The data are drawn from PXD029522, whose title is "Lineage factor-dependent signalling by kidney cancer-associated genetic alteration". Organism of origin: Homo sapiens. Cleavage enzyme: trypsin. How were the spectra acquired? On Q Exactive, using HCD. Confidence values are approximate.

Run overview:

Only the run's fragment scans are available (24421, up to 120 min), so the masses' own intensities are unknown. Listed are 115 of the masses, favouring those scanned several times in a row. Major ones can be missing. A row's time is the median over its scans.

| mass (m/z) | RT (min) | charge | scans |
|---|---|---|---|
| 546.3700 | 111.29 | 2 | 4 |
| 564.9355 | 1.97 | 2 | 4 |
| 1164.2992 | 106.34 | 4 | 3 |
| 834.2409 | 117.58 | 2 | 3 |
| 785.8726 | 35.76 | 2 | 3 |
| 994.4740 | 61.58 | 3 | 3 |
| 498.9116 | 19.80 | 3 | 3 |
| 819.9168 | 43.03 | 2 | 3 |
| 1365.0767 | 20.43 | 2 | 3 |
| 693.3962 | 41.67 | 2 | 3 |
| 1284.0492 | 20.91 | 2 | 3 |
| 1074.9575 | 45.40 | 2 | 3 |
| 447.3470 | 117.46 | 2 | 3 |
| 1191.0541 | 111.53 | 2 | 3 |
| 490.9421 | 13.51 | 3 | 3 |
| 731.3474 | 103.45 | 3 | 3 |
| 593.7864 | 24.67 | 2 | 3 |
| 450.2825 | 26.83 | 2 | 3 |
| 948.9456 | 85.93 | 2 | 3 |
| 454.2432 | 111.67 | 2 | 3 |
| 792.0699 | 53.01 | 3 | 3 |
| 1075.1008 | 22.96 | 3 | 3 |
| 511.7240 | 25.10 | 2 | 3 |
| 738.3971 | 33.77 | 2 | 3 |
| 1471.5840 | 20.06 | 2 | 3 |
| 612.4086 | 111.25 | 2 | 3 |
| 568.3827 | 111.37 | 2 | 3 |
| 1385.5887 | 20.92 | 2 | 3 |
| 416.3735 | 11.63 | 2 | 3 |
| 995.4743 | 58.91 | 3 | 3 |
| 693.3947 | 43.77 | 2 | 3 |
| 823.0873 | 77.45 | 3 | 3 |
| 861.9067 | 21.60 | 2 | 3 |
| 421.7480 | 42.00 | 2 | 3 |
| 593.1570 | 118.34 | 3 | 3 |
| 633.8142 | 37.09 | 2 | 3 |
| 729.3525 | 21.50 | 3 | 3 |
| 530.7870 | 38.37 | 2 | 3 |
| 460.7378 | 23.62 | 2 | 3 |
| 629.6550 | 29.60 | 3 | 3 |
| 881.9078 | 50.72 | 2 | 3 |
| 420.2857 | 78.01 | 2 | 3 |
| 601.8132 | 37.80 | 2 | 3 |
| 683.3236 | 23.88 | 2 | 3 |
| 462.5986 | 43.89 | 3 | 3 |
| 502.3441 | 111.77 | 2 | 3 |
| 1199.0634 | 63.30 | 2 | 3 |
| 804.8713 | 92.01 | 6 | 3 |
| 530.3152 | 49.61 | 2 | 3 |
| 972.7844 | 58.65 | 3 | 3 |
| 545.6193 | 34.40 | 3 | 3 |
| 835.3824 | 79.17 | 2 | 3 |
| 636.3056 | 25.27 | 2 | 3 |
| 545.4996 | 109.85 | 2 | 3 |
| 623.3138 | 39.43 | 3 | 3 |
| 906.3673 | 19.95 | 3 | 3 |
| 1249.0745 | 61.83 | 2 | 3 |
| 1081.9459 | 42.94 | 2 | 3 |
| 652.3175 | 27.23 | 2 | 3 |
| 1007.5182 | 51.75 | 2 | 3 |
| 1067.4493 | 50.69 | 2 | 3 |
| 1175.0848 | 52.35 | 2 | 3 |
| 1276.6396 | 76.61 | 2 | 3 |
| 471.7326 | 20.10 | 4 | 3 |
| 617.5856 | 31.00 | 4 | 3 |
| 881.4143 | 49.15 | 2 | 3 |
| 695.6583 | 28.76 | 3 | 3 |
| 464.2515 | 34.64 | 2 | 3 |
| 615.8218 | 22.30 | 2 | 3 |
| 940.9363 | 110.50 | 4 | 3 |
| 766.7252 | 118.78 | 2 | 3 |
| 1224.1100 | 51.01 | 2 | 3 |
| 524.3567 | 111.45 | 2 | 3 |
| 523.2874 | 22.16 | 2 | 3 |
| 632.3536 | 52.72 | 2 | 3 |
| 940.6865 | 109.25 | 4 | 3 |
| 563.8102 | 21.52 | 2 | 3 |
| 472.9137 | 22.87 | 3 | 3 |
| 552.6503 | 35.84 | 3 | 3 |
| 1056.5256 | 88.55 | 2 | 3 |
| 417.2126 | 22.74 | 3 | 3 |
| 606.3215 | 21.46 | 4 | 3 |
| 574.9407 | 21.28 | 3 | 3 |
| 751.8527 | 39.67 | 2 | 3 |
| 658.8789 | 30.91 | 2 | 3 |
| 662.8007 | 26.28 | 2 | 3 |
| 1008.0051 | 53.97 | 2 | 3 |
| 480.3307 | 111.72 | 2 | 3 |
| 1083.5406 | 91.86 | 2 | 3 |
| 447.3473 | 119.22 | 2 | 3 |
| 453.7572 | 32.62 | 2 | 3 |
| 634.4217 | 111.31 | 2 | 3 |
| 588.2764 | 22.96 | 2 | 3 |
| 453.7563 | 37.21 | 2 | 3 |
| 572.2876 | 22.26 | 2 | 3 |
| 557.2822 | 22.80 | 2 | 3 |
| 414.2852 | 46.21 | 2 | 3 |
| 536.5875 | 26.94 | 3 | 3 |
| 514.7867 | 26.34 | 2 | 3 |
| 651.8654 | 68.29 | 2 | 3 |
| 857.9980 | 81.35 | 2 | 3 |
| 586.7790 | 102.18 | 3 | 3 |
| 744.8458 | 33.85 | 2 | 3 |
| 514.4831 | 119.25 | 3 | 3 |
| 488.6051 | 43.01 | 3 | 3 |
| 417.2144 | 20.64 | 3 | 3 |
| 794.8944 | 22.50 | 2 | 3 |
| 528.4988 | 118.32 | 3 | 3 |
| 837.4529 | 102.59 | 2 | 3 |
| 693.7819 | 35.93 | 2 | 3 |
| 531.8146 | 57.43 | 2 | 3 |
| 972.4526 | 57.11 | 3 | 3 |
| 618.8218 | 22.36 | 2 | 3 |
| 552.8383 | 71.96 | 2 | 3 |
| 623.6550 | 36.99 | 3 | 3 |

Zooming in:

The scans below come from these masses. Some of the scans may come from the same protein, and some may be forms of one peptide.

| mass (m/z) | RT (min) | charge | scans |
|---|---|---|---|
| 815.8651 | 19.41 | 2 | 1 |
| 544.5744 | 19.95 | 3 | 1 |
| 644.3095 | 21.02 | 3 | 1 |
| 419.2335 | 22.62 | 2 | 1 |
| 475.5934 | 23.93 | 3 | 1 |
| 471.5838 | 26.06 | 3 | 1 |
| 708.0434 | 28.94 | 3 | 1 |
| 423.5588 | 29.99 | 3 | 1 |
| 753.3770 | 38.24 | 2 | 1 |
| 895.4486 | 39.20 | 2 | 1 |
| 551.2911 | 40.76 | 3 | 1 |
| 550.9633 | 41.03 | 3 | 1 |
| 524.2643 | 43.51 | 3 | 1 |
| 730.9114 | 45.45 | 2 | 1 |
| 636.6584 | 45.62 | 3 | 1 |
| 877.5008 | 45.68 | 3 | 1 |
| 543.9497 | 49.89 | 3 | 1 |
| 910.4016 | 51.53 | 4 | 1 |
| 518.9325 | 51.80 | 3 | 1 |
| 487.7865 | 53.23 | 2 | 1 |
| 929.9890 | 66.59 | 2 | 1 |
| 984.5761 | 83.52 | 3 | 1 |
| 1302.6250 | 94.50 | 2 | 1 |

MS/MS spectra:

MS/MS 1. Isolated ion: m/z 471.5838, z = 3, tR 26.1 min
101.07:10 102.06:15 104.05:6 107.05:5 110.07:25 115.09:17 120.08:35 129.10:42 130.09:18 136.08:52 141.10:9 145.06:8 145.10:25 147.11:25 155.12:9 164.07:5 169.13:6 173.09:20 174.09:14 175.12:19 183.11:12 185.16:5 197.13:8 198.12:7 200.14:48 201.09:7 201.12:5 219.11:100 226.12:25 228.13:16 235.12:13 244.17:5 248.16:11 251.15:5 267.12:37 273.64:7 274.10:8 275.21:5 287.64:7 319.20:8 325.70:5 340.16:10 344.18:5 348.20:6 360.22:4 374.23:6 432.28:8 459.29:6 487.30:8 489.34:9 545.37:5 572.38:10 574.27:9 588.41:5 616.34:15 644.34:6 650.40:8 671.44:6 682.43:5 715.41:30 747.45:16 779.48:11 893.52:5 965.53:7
Likeliest peptide: YMPQNPHIIATK
Conf.: firm
Fragment annotation:
mz,ion
101.07,immonium Q
104.05,immonium M
110.07,immonium H
129.10,y1-H2O
130.09,y1-NH3
136.08,immonium Y
147.11,y1
248.16,y2
267.12,a2
319.20,y3
340.16,int(PQN)
348.20,int(PHI)
432.28,y4
545.37,y5
574.27,int(PQNPH)
682.43,y6
779.48,y7
893.52,y8

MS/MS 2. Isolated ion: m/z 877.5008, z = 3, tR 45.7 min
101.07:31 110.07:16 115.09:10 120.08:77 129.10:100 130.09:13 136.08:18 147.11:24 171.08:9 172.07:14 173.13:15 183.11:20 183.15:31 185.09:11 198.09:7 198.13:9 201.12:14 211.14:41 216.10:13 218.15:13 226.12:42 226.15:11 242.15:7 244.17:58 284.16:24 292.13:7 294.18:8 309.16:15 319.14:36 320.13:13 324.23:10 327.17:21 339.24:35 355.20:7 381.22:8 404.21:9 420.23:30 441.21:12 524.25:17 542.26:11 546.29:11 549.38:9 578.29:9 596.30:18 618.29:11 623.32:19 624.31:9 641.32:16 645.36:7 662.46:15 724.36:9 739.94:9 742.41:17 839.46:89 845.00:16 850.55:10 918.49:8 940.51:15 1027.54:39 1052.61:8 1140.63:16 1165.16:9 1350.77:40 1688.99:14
Likeliest peptide: ISTPQTNTVPIKPLISTPPVSSQPK
Conf.: firm
Fragment annotation:
mz,ion
101.07,immonium Q
129.10,y1-H2O
130.09,y1-NH3
147.11,y1
173.13,a2
183.11,b2-H2O
201.12,b2
226.15,y2-H2O
244.17,y2
284.16,b3-H2O
294.18,int(PPV)
309.16,int(TPQ-H2O)
324.23,int(PLI)
327.17,int(TPQ)
339.24,int(PIK)
355.20,y3-NH3
381.22,b4-H2O
420.23,y8++
441.21,int(PQTN)
542.26,int(PQTNT)
546.29,y5
549.38,int(PIKPL)
596.30,int(PPVSSQ)
641.32,int(PQTNTV)
645.36,y6
662.46,int(PIKPLI)
724.36,b7-H2O
739.94,y14++
742.41,y7
839.46,y8
845.00,y16++
940.51,y9
1027.54,y10
1052.61,y20++
1140.63,y11
1165.16,y22++
1350.77,y13
1688.99,y16

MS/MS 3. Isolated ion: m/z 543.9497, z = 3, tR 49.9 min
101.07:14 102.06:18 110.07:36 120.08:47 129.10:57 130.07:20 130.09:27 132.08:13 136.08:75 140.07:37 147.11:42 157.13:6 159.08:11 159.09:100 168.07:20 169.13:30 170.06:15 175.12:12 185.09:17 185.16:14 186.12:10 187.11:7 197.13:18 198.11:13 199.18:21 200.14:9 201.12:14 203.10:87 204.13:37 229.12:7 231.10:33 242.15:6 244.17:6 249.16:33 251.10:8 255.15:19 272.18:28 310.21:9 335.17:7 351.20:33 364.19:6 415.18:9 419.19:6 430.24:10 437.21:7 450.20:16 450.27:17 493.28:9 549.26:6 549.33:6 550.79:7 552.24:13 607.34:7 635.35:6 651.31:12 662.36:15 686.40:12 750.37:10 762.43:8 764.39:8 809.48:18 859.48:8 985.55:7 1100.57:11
Likeliest peptide: TEWLDGK(glut)HVVFGK
Conf.: good
Fragment annotation:
mz,ion
102.06,immonium E
110.07,immonium H
120.08,immonium F
129.10,y1-H2O
130.09,y1-NH3
147.11,y1
159.09,immonium W
186.12,y2-H2O
187.11,y2-NH3
201.12,int(LD-CO)
203.10,a2
204.13,y2
229.12,int(LD)
231.10,b2
351.20,y3
415.18,int(DGK(glut))
437.21,int(GK(glut)H)
450.27,y4
493.28,y8++
550.79,y9++
552.24,int(DGK(glut)H)
607.34,y10++
686.40,y6
985.55,y8
1100.57,y9

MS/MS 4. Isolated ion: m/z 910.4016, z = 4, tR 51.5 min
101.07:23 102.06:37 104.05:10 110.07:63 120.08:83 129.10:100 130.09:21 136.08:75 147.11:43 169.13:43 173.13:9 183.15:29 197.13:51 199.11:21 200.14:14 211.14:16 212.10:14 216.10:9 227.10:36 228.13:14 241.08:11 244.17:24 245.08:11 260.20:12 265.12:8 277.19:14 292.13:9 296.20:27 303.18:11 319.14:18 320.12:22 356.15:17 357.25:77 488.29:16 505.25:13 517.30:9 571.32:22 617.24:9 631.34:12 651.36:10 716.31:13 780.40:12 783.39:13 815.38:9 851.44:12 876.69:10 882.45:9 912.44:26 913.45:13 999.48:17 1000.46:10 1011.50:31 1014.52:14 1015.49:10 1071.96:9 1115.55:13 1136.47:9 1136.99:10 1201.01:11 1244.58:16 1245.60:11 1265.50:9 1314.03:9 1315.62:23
Likeliest peptide: VPVVKEDDEPEEEDEEEMGHAETYAEYMPIK isolated at M+1
Conf.: firm
Fragment annotation:
mz,ion
102.06,immonium E
104.05,immonium M
110.07,immonium H
129.10,y1-H2O
130.09,y1-NH3
136.08,immonium Y
147.11,y1
169.13,a2
183.15,int(PI-CO)
197.13,b2
199.11,int(EP-CO)
211.14,int(PI)
227.10,int(EP)
245.08,int(ED)
260.20,y2
265.12,int(TY)
296.20,b3
356.15,int(EPE)
357.25,y3
488.29,y4
505.25,int(YMPI)
651.36,y5
780.40,y6
851.44,y7
882.45,b8
1011.50,b9
1014.52,y8
1071.96,y18++
1115.55,y9
1136.47,y19++
1201.01,y20++
1244.58,y10
1265.50,y21++
1314.03,y22++
1315.62,y11

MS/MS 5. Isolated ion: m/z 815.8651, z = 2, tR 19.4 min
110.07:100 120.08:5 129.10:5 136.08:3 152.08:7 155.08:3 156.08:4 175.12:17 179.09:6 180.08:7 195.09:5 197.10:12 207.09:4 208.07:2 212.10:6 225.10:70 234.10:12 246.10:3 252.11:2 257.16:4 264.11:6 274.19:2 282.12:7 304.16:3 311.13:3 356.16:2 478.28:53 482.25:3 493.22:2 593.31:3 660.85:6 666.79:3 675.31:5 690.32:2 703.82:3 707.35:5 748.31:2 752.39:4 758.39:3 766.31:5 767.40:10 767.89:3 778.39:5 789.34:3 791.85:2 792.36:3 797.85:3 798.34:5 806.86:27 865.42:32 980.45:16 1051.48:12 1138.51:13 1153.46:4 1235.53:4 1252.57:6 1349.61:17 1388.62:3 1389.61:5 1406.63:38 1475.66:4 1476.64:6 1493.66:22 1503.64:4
Likeliest peptide: HSGPNSADSANDGFVR
Conf.: firm
Fragment annotation:
mz,ion
110.07,immonium H
120.08,immonium F
155.08,int(GP)
175.12,y1
197.10,a2
207.09,b2-H2O
212.10,int(PN)
225.10,b2
257.16,y2-NH3
264.11,b3-H2O
274.19,y2
282.12,b3
356.16,int(SGPN)
478.28,y4
493.22,b5
593.31,y5
666.79,y13-NH3++
675.31,y13++
690.32,y6-NH3
703.82,y14++
707.35,y6
748.31,b8-H2O
766.31,b8
778.39,y7
806.86,precursor-H2O++
865.42,y8
980.45,y9
1051.48,y10
1138.51,y11
1153.46,b12
1235.53,y12-NH3
1252.57,y12
1349.61,y13
1388.62,y14-H2O
1389.61,y14-NH3
1406.63,y14
1475.66,y15-H2O
1476.64,y15-NH3
1493.66,y15

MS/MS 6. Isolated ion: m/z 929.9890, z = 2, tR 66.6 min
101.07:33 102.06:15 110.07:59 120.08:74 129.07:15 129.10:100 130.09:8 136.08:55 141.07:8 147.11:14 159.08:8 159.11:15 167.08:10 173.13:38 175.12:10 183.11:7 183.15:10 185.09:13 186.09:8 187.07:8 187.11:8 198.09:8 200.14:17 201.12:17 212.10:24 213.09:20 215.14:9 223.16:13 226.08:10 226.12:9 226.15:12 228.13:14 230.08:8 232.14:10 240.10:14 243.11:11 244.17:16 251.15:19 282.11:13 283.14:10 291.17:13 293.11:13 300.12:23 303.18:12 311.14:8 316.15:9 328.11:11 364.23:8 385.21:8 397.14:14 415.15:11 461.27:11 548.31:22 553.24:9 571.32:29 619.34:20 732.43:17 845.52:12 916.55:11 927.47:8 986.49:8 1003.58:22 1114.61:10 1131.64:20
Likeliest peptide: SIDPDSIQSALLASGLGSK
Conf.: firm
Fragment annotation:
mz,ion
101.07,immonium Q
129.10,y1-H2O
130.09,y1-NH3
147.11,y1
173.13,a2
183.11,b2-H2O
201.12,b2
228.13,int(GLG)
282.11,int(PDS-H2O)
291.17,y3
300.12,int(PDS)
316.15,b3
328.11,int(DPD)
415.15,int(DPDS)
461.27,y5
548.31,y6
619.34,y7
732.43,y8
845.52,y9
916.55,y10
1003.58,y11
1114.61,y12-NH3
1131.64,y12

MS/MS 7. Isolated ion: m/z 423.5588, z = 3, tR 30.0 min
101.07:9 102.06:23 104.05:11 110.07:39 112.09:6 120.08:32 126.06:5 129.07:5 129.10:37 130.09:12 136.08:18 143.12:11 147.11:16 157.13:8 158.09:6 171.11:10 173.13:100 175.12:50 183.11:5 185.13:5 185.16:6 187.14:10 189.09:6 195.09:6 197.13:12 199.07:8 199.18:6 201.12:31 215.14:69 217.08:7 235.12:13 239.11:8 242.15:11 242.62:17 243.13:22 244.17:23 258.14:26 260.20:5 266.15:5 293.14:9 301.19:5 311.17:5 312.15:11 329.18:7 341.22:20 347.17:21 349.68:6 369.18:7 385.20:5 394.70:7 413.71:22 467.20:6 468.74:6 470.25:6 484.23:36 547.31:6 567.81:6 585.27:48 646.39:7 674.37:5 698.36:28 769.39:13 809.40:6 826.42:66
Likeliest peptide: LESLGALTHGDR
Conf.: firm
Fragment annotation:
mz,ion
101.07,int(GA-CO)
102.06,immonium E
110.07,immonium H
112.09,immonium R-NH3
129.07,int(GA)
143.12,int(LG-CO)
157.13,int(AL-CO)
158.09,y1-NH3
171.11,int(LG)
173.13,int(SL-CO)
175.12,y1
183.11,int(SL-H2O)
185.13,int(AL)
189.09,int(ES-CO)
195.09,int(HG)
199.07,int(ES-H2O)
201.12,int(SL)
215.14,a2
217.08,int(ES)
239.11,int(TH)
242.15,int(LGA)
242.62,y4++
243.13,b2
258.14,int(SLG)
293.14,y5++
312.15,b3-H2O
329.18,int(SLGA)
347.17,y3
349.68,y6++
385.20,y7++
413.71,y8++
467.20,y4-NH3
470.25,y9++
484.23,y4
585.27,y5
698.36,y6
769.39,y7
809.40,y8-NH3
826.42,y8

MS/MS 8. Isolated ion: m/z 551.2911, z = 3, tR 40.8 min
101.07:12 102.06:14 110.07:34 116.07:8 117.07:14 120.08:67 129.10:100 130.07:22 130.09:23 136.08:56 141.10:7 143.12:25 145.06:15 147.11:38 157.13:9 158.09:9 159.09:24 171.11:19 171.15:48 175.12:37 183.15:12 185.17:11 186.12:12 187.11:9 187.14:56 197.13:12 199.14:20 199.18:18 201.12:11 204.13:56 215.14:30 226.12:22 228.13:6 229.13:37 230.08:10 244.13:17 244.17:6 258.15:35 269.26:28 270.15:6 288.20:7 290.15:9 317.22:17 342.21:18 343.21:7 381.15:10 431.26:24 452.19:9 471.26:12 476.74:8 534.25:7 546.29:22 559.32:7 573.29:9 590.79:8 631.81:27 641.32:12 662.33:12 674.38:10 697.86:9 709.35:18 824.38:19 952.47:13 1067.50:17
Likeliest peptide: SGILTLDKDYN(deam)NIGK
Conf.: good
Runners-up: SGILTLDKDYNN(deam)IGK (speculative)
Fragment annotation under the best match:
mz,ion
117.07,a2
129.10,y1-H2O
130.09,y1-NH3
136.08,immonium Y
145.06,b2
147.11,y1
186.12,y2-H2O
187.11,y2-NH3
204.13,y2
258.15,b3
317.22,y3
431.26,y4
476.74,y8++
534.25,y9++
546.29,y5
590.79,y10++
641.32,y11++
697.86,y12++
709.35,y6
824.38,y7
952.47,y8
1067.50,y9

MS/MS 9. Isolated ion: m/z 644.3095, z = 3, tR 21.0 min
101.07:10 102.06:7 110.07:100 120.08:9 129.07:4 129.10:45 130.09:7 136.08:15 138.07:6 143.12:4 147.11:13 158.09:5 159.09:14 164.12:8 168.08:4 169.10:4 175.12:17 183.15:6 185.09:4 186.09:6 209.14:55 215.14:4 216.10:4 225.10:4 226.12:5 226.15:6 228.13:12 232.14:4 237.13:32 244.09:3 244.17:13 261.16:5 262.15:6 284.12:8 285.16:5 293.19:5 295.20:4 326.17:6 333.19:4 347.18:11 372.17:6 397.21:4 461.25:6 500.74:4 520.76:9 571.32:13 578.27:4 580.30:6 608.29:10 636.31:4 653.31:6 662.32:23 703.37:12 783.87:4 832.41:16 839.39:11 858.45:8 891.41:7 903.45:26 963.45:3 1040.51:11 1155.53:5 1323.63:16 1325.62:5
Likeliest peptide: HVQGWPADHAEK(glut)QASR
Conf.: good
Fragment annotation:
mz,ion
101.07,immonium Q
102.06,immonium E
110.07,immonium H
158.09,y1-NH3
159.09,immonium W
169.10,int(PA)
175.12,y1
186.09,int(QG)
209.14,a2
228.13,int(VQ)
237.13,b2
262.15,y2
284.12,int(PAD)
285.16,int(VQG)
333.19,y3
347.18,b3-H2O
372.17,int(QGW)
461.25,y4
520.76,y8++
578.27,y9++
580.30,a5
608.29,b5
653.31,y11-H2O++
662.32,y11++
703.37,y5
783.87,y13++
832.41,y6
839.39,y14-NH3++
891.41,b8
903.45,y7
1040.51,y8
1155.53,y9
1323.63,y11

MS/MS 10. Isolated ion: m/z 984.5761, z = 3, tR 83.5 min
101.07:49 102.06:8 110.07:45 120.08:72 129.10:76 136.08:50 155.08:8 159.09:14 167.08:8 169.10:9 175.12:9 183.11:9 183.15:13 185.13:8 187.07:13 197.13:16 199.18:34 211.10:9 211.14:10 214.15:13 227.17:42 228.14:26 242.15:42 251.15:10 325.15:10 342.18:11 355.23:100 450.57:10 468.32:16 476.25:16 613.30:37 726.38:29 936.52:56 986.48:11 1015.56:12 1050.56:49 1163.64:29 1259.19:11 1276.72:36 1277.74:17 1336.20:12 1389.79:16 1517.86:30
Likeliest peptide: ILQLLNNLGPSASLQLLLNPLLHGSAGGK
Conf.: good
Fragment annotation:
mz,ion
101.07,immonium Q
110.07,immonium H
129.10,y1-H2O
155.08,int(GP)
183.15,int(PL-CO)
199.18,a2
211.14,int(PL)
214.15,int(LQ-CO)
227.17,b2
242.15,int(LQ)
251.15,int(LH)
355.23,b3
468.32,b4
476.25,y6
613.30,y7
726.38,y8
936.52,y10
1015.56,y21++
1050.56,y11
1163.64,y12
1276.72,y13
1389.79,y14
1517.86,y15

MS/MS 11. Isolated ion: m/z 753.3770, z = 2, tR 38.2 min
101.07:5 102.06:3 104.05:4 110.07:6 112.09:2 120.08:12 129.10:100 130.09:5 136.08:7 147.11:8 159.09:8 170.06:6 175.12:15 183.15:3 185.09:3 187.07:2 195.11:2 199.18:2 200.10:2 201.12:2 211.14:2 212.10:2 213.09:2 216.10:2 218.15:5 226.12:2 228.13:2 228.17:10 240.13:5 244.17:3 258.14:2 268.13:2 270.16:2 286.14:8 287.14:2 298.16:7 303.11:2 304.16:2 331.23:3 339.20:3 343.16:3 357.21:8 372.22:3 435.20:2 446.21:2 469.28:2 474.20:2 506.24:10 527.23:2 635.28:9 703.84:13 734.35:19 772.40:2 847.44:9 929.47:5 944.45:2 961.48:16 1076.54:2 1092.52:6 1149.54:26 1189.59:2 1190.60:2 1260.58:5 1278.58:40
Likeliest peptide: VKEGMNIVEAMER
Conf.: firm
Fragment annotation:
mz,ion
102.06,immonium E
104.05,immonium M
112.09,immonium R-NH3
175.12,y1
187.07,int(EG)
211.14,b2-NH3
228.13,int(NI)
228.17,b2
240.13,int(KE-H2O)
258.14,int(KE)
287.14,y2-NH3
303.11,int(GMN)
304.16,y2
339.20,b3-H2O
357.21,b3
435.20,y3
446.21,int(KEGM)
506.24,y4
635.28,y5
703.84,y12++
734.35,y6
772.40,b7
847.44,y7
944.45,y8-NH3
961.48,y8
1092.52,y9
1149.54,y10
1260.58,y11-H2O
1278.58,y11

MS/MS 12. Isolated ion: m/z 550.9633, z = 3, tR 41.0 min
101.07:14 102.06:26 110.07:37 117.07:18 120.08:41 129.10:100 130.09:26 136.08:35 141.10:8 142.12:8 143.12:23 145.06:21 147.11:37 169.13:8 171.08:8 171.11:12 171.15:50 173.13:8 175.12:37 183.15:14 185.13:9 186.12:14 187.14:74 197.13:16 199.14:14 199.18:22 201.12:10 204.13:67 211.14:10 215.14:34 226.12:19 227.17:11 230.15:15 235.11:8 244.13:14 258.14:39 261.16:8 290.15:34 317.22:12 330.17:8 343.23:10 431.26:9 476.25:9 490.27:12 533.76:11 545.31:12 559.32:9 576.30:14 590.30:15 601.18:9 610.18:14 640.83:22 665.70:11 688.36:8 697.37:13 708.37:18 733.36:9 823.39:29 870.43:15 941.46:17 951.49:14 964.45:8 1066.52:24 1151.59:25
Against scan 8, this peptide measures about 0.98 Da lighter. The peaks in common include scan 8's b2, b3, y1, y2, y3 and y4. Shifted by that mass, divided by the ion's charge: scan 8's y5 to 545.31, y6 to 708.37, y7 to 823.39, y8 to 951.49, y8++ to 476.25.
Likeliest peptide: SGILTLDKDYNNIGK
Conf.: firm
Fragment annotation:
mz,ion
117.07,a2
129.10,y1-H2O
130.09,y1-NH3
136.08,immonium Y
145.06,b2
147.11,y1
186.12,y2-H2O
204.13,y2
230.15,a3
258.14,b3
317.22,y3
330.17,int(TLD)
431.26,y4
476.25,y8++
533.76,y9++
545.31,y5
590.30,y10++
640.83,y11++
688.36,y12-H2O++
697.37,y12++
708.37,y6
823.39,y7
951.49,y8
1066.52,y9

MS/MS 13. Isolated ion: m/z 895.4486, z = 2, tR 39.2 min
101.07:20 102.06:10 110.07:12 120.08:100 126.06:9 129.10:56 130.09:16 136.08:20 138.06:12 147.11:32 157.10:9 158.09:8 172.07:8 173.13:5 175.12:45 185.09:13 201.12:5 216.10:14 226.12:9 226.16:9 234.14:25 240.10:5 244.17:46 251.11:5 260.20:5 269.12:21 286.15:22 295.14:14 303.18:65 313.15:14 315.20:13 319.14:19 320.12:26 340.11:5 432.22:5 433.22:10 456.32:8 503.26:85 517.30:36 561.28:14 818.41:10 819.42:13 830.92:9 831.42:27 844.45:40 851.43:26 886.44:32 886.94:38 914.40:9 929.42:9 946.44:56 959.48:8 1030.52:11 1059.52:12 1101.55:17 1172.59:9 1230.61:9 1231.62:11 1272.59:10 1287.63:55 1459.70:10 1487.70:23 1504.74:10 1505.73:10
Likeliest peptide: ERFQQAADLIDAEQR
Conf.: firm
Fragment annotation:
mz,ion
101.07,immonium Q
102.06,a1
120.08,immonium F
158.09,y1-NH3
175.12,y1
269.12,b2-NH3
286.15,b2
303.18,y2
432.22,y3
433.22,b3
503.26,y4
561.28,b4
830.92,y14++
831.42,b7
844.45,y7
886.44,precursor-H2O++
886.94,precursor-NH3++
929.42,b8-NH3
946.44,b8
959.48,y8
1030.52,y9
1059.52,b9
1101.55,y10
1172.59,b10
1287.63,b11
1487.70,b13
1504.74,y13

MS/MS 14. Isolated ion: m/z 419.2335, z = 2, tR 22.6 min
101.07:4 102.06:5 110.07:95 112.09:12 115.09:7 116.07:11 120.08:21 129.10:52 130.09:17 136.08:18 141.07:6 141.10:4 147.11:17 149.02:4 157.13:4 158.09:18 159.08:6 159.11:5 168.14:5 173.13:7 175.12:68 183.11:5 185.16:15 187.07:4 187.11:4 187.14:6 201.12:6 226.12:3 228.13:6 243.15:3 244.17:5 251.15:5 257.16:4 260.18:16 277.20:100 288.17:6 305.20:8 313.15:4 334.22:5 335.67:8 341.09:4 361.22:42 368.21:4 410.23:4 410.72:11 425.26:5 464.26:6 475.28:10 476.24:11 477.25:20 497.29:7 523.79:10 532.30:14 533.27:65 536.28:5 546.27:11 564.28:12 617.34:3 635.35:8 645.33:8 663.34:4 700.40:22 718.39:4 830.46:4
Likeliest peptide: HLPQ(deam)SVR
Conf.: good
Fragment annotation:
mz,ion
110.07,immonium H
112.09,immonium R-NH3
158.09,y1-NH3
175.12,y1
251.15,b2
257.16,y2-NH3
361.22,y3
410.23,precursor-H2O++
410.72,precursor-NH3++
477.25,b4
546.27,b5-H2O
564.28,b5
635.35,a6
645.33,b6-H2O
663.34,b6
700.40,y6

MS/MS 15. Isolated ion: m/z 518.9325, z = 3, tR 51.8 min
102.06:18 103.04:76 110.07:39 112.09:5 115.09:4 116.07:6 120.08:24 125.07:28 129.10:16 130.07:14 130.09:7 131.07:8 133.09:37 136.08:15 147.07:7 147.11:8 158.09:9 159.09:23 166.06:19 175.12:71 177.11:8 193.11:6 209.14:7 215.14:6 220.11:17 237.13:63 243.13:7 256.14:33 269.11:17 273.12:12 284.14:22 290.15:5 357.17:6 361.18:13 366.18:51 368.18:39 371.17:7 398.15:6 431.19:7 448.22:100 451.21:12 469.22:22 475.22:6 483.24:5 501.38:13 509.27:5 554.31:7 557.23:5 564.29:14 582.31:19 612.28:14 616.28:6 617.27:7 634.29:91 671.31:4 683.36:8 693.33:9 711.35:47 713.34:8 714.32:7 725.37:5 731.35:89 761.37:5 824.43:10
Likeliest peptide: VHMTLELPWSADR
Conf.: firm
Fragment annotation:
mz,ion
102.06,immonium E
110.07,immonium H
112.09,immonium R-NH3
158.09,y1-NH3
159.09,immonium W
175.12,y1
209.14,a2
215.14,int(TL)
237.13,b2
243.13,int(LE)
256.14,int(PW-CO)
269.11,int(HM)
273.12,y2-NH3
284.14,int(PW)
290.15,y2
357.17,y6-H2O++
361.18,y3
366.18,y6++
368.18,b3
371.17,int(PWS)
431.19,y4-NH3
448.22,y4
451.21,b4-H2O
469.22,b4
475.22,int(MTLE)
483.24,int(HMTL)
554.31,a5
557.23,int(PWSAD)
564.29,b5-H2O
582.31,b5
616.28,y5-H2O
617.27,y5-NH3
634.29,y5
683.36,a6
711.35,b6
713.34,y6-H2O
714.32,y6-NH3
731.35,y6
824.43,b7

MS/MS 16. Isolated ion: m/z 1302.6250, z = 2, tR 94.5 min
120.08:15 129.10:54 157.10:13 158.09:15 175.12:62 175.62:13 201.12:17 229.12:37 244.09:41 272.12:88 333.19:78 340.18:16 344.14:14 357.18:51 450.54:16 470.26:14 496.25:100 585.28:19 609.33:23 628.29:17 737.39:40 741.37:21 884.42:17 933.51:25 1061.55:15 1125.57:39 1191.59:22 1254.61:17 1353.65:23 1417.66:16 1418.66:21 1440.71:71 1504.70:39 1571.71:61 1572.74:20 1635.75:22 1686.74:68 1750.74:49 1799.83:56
Likeliest peptide: GVDLDQLLDMSYEQLM(ox)QLYSAR
Conf.: firm
Fragment annotation:
mz,ion
129.10,a2
157.10,b2
158.09,y1-NH3
175.12,y1
201.12,int(DL-CO)
229.12,int(DL)
244.09,int(DQ)
272.12,b3
333.19,y3
344.14,int(DLD)
357.18,int(LDQ)
470.26,int(LDQL)
496.25,y4
609.33,y5
628.29,b6
737.39,y6
741.37,b7
884.42,y7
933.51,y8-CH4SO
1125.57,y9
1254.61,y10
1417.66,y11
1418.66,y11 iso1
1440.71,y12-CH4SO
1504.70,y12
1635.75,y13

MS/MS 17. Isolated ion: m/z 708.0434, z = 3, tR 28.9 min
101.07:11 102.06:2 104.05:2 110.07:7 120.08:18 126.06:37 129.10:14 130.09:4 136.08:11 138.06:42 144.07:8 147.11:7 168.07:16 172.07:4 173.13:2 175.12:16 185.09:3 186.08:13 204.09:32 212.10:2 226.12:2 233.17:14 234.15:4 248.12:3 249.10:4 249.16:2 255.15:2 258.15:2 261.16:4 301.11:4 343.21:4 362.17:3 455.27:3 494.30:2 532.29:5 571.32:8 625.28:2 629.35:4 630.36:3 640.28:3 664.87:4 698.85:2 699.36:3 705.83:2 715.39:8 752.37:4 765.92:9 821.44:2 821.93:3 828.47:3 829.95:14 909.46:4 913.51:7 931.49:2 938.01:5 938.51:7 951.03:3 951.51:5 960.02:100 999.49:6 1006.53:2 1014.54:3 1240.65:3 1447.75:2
Likeliest peptide: FIQTTASTRPSVSAPTVR with O-linked sugar of composition HexNAc1 (+203.079 Da); the site is not settled
Conf.: good
Fragment annotation:
mz,ion
101.07,immonium Q
120.08,immonium F
138.06,HexNAc fragment oxonium
144.07,HexNAc fragment oxonium
168.07,HexNAc-2H2O oxonium
175.12,y1
185.09,int(PS)
186.08,HexNAc-H2O oxonium
204.09,HexNAc oxonium
233.17,a2
258.15,int(VSA)
261.16,b2
455.27,y4-NH3
629.35,y12++
630.36,y6
664.87,y13++
715.39,y14++
765.92,y15++
821.44,y16-NH3++
821.93,y16-NH3++ iso1
829.95,y16++
913.51,y9
960.02,Y0++
1006.53,b9
1447.75,b14

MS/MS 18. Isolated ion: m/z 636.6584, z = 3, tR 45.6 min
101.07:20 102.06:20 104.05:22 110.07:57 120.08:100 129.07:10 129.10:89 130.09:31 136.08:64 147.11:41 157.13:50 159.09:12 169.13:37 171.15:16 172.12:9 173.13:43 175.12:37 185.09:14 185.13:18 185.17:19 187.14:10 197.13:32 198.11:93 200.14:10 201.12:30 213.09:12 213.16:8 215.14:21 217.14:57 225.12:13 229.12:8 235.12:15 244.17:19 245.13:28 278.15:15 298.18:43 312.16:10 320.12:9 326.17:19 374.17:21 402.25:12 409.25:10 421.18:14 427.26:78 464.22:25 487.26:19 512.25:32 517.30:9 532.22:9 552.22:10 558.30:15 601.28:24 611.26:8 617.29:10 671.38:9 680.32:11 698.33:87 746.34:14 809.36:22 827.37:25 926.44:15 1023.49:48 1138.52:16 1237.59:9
Likeliest peptide: ALK(glut)MIVDPVEPHGEMK
Conf.: good
Fragment annotation:
mz,ion
102.06,immonium E
104.05,immonium M
110.07,immonium H
129.10,y1-H2O
130.09,y1-NH3
147.11,y1
157.13,a2
185.13,b2
278.15,y2
312.16,int(VDP)
326.17,int(PVE)
409.25,b3-H2O
421.18,int(EPHG)
427.26,b3
464.22,y4
487.26,int(LK(glut)M)
512.25,y9++
552.22,int(PHGEM)
558.30,b4
601.28,y5
671.38,b5
680.32,y6-H2O
698.33,y6
809.36,y7-H2O
827.37,y7
926.44,y8
1023.49,y9
1138.52,y10
1237.59,y11

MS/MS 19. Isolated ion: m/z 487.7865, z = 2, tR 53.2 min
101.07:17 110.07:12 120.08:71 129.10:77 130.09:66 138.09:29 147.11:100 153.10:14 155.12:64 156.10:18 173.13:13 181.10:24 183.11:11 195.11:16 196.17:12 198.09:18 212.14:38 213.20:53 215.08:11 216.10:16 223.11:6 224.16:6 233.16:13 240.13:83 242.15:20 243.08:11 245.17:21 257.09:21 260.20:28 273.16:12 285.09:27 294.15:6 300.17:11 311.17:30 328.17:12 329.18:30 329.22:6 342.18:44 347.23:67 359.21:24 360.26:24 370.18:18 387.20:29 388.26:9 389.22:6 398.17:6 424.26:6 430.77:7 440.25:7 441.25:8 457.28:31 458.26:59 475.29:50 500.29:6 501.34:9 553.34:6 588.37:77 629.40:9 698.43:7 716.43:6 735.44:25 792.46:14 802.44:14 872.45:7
Likeliest peptide: KGNISSQLK
Conf.: fair
Runners-up: QKEIQSLK isolated at M+1 (speculative); KGNSISQLK (speculative)
Fragment annotation under the best match:
mz,ion
101.07,immonium Q
129.10,y1-H2O
130.09,y1-NH3
147.11,y1
260.20,y2
300.17,b3
311.17,int(SQL-H2O)
329.18,int(SQL)
388.26,y3
457.28,y4-H2O
458.26,y4-NH3
475.29,y4
500.29,b5

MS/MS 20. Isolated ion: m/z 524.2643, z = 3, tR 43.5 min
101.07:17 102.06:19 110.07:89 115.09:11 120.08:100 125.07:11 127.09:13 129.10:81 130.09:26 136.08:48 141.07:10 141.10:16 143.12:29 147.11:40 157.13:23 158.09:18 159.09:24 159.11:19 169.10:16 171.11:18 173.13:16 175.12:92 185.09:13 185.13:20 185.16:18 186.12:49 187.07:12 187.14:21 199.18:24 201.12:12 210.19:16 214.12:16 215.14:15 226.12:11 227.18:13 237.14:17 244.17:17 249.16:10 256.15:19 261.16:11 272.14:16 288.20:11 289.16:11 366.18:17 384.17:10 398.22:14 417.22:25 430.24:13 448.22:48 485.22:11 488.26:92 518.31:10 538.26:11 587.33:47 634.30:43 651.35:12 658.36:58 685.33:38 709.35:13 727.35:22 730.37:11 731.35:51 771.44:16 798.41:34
Against scan 15, this peptide measures about 16.00 Da heavier. The peaks in common include scan 15's b2, y1, y4, y5, y6 and y6++. Shifted by that mass: that scan's b3 to 384.17, b4 to 485.22, b6 to 727.35.
Likeliest peptide: VHM(ox)TLELPWSADR
Conf.: firm
Fragment annotation:
mz,ion
102.06,immonium E
110.07,immonium H
158.09,y1-NH3
159.09,immonium W
175.12,y1
237.14,b2
272.14,y2-H2O
366.18,y6++
384.17,b3
448.22,y4
485.22,b4
634.30,y5
727.35,b6
731.35,y6

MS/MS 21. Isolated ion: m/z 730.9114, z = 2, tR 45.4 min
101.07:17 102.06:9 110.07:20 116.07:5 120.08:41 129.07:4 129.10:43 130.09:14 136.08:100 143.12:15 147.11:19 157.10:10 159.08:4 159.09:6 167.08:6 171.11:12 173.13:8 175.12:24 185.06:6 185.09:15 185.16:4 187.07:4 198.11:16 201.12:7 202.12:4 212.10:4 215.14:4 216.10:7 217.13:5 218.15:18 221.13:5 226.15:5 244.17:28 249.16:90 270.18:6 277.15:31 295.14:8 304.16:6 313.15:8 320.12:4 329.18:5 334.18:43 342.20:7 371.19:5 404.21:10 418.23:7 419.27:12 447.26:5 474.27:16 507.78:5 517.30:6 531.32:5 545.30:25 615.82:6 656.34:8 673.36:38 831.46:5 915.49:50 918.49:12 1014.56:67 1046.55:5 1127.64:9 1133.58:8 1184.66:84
Likeliest peptide: YIGIVK(glut)QAGLER
Conf.: good
Fragment annotation:
mz,ion
101.07,immonium Q
102.06,immonium E
129.07,int(AG)
136.08,immonium Y
143.12,int(IG-CO)
171.11,int(IG)
175.12,y1
249.16,a2
270.18,int(GIV)
277.15,b2
304.16,y2
334.18,b3
342.20,int(VK(glut))
371.19,int(K(glut)Q)
419.27,a4
447.26,b4
474.27,y4
507.78,y8++
545.30,y5
656.34,y6-NH3
673.36,y6
915.49,y7
1014.56,y8
1127.64,y9
1184.66,y10

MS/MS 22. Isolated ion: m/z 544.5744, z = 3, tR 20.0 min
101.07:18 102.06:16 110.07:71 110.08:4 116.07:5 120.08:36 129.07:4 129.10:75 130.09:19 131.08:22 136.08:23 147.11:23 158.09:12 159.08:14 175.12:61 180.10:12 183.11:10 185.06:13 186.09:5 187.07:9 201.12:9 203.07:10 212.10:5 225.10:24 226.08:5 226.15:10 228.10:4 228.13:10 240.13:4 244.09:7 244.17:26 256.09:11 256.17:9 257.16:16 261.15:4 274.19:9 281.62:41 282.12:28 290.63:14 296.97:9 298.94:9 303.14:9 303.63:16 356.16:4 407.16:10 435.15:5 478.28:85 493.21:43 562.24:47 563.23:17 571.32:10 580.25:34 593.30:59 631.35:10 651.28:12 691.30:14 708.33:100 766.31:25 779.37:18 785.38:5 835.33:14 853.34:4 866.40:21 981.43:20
Compared with scan 5, the neutral mass is about 0.99 Da heavier. The peaks in common include that scan's b2, b3, b5, b8, y1, y2, y4 and y5. Shifted by that mass: that scan's y6 to 708.33, y7 to 779.37, y8 to 866.40, y9 to 981.43.
Likeliest peptide: HSGPNSADSAN(deam)DGFVR
Conf.: firm
Fragment annotation:
mz,ion
110.07,immonium H
120.08,immonium F
131.08,int(SA-CO)
158.09,y1-NH3
159.08,int(SA)
175.12,y1
185.06,int(DS-H2O)
187.07,int(AD)
203.07,int(DS)
212.10,int(PN)
225.10,b2
257.16,y2-NH3
274.19,y2
281.62,b6-H2O++
282.12,b3
290.63,b6++
356.16,int(SGPN)
435.15,int(N(deam)DGF)
478.28,y4
493.21,b5
562.24,b6-H2O
580.25,b6
593.30,y5
651.28,b7
691.30,y6-NH3
708.33,y6
766.31,b8
779.37,y7
835.33,b9-H2O
853.34,b9
866.40,y8
981.43,y9

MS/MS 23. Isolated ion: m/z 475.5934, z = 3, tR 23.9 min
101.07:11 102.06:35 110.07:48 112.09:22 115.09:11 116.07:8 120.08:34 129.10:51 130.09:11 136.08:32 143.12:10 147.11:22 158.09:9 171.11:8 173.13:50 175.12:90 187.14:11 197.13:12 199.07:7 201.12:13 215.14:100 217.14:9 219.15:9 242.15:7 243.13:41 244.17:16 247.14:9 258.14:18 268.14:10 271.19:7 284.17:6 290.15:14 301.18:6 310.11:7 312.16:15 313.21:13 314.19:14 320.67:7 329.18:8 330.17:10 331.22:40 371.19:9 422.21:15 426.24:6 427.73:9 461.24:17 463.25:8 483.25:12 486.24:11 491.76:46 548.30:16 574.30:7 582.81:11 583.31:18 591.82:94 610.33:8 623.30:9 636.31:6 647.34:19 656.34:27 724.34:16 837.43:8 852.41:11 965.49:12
Against scan 7, this peptide measures about 156.10 Da heavier. The peaks in common include scan 7's b2 and y1. Moved by the same mass, divided by the ion's charge: that scan's y4++ to 320.67 (y5++ here), y5++ to 371.19 (y6++ here), y6++ to 427.73 (y7++ here), y7++ to 463.25 (y8++ here), y8++ to 491.76 (y9++ here).
Likeliest peptide: LESLGALTHGDRR
Conf.: firm
Fragment annotation:
mz,ion
102.06,immonium E
110.07,immonium H
112.09,immonium R-NH3
143.12,int(LG-CO)
158.09,y1-NH3
171.11,int(LG)
173.13,int(SL-CO)
175.12,y1
201.12,int(SL)
215.14,a2
242.15,int(LGA)
243.13,b2
258.14,int(SLG)
310.11,int(HGD)
312.16,b3-H2O
313.21,y2-H2O
314.19,y2-NH3
320.67,y5++
329.18,int(SLGA)
330.17,b3
331.22,y2
371.19,y6++
427.73,y7++
463.25,y8++
483.25,y9-NH3++
486.24,y4-NH3
491.76,y9++
548.30,y10++
582.81,y11-H2O++
583.31,y11-NH3++
591.82,y11++
623.30,y5-NH3
647.34,y12-H2O++
656.34,y12++
724.34,y6-NH3
837.43,y7-NH3
965.49,y9-NH3

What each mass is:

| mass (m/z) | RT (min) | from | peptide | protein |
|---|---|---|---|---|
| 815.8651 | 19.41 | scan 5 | HSGPNSADSANDGFVR | HNRNPF |
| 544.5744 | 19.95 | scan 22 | HSGPNSADSAN(deam)DGFVR | HNRNPF |
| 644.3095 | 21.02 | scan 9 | HVQGWPADHAEK(glut)QASR | WAC |
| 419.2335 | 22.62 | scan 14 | HLPQ(deam)SVR | PRPF6 |
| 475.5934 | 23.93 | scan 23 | LESLGALTHGDRR | SBNO1 (or a close relative) |
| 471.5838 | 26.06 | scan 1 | YMPQNPHIIATK | RBBP7 |
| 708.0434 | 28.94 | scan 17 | FIQTTASTRPSVSAPTVR + O-linked sugar of composition HexNAc1 (+203.079 Da) (site open) | SBNO1 |
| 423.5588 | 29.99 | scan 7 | LESLGALTHGDR | SBNO1 (or a close relative) |
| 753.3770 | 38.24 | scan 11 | VKEGMNIVEAMER | PPIA |
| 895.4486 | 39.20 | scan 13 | ERFQQAADLIDAEQR | SBNO1 |
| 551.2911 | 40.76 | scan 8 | SGILTLDKDYN(deam)NIGK (site uncertain) | SBNO1 |
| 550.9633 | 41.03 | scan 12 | SGILTLDKDYNNIGK | SBNO1 |
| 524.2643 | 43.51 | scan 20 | VHM(ox)TLELPWSADR | SBNO1 (or a close relative) |
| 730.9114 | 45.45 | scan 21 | YIGIVK(glut)QAGLER | HNRNPF |
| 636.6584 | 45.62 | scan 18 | ALK(glut)MIVDPVEPHGEMK | TRIM28 |
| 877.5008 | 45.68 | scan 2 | ISTPQTNTVPIKPLISTPPVSSQPK | WAC |
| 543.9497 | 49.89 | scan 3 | TEWLDGK(glut)HVVFGK | PPIA |
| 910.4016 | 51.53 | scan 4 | VPVVKEDDEPEEEDEEEMGHAETYAEYMPIK isolated at M+1 | SBNO1 |
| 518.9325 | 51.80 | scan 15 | VHMTLELPWSADR | SBNO1 (or a close relative) |
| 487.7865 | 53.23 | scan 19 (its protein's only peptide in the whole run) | KGNISSQLK (uncertain) | IP6K2, if the peptide is right (rests on one peptide) |
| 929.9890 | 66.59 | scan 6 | SIDPDSIQSALLASGLGSK | SBNO1 |
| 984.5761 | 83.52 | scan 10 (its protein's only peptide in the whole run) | ILQLLNNLGPSASLQLLLNPLLHGSAGGK | RAVER1 (rests on one peptide) |
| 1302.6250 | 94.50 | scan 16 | GVDLDQLLDMSYEQLM(ox)QLYSAR | RPS15 |

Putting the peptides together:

- Scans 2 and 9: 2 peptides of WW domain-containing adapter protein with coiled-coil (WAC, Q9BTA9). These scans cover residues 455-479 and 570-585 of its 647 residues.
- Scans 3 and 11: 2 peptides of Peptidyl-prolyl cis-trans isomerase A (PPIA, P62937). These scans cover residues 119-144 of its 165 residues.
- Scans 4, 6, 7, 8, 12, 13, 15, 17, 20 and 23: 8 peptides of Protein strawberry notch homolog 1 (SBNO1, A3KN83). These scans cover residues 123-140, 219-249, 570-584, 794-812, 961-973, 1013-1025 and 1091-1105 of its 1393 residues. 3 of the peptides could also come from a close relative.
- Scans 5, 21 and 22: 2 peptides of Heterogeneous nuclear ribonucleoprotein F (HNRNPF, P52597). These scans cover residues 99-114 and 219-230 of its 415 residues.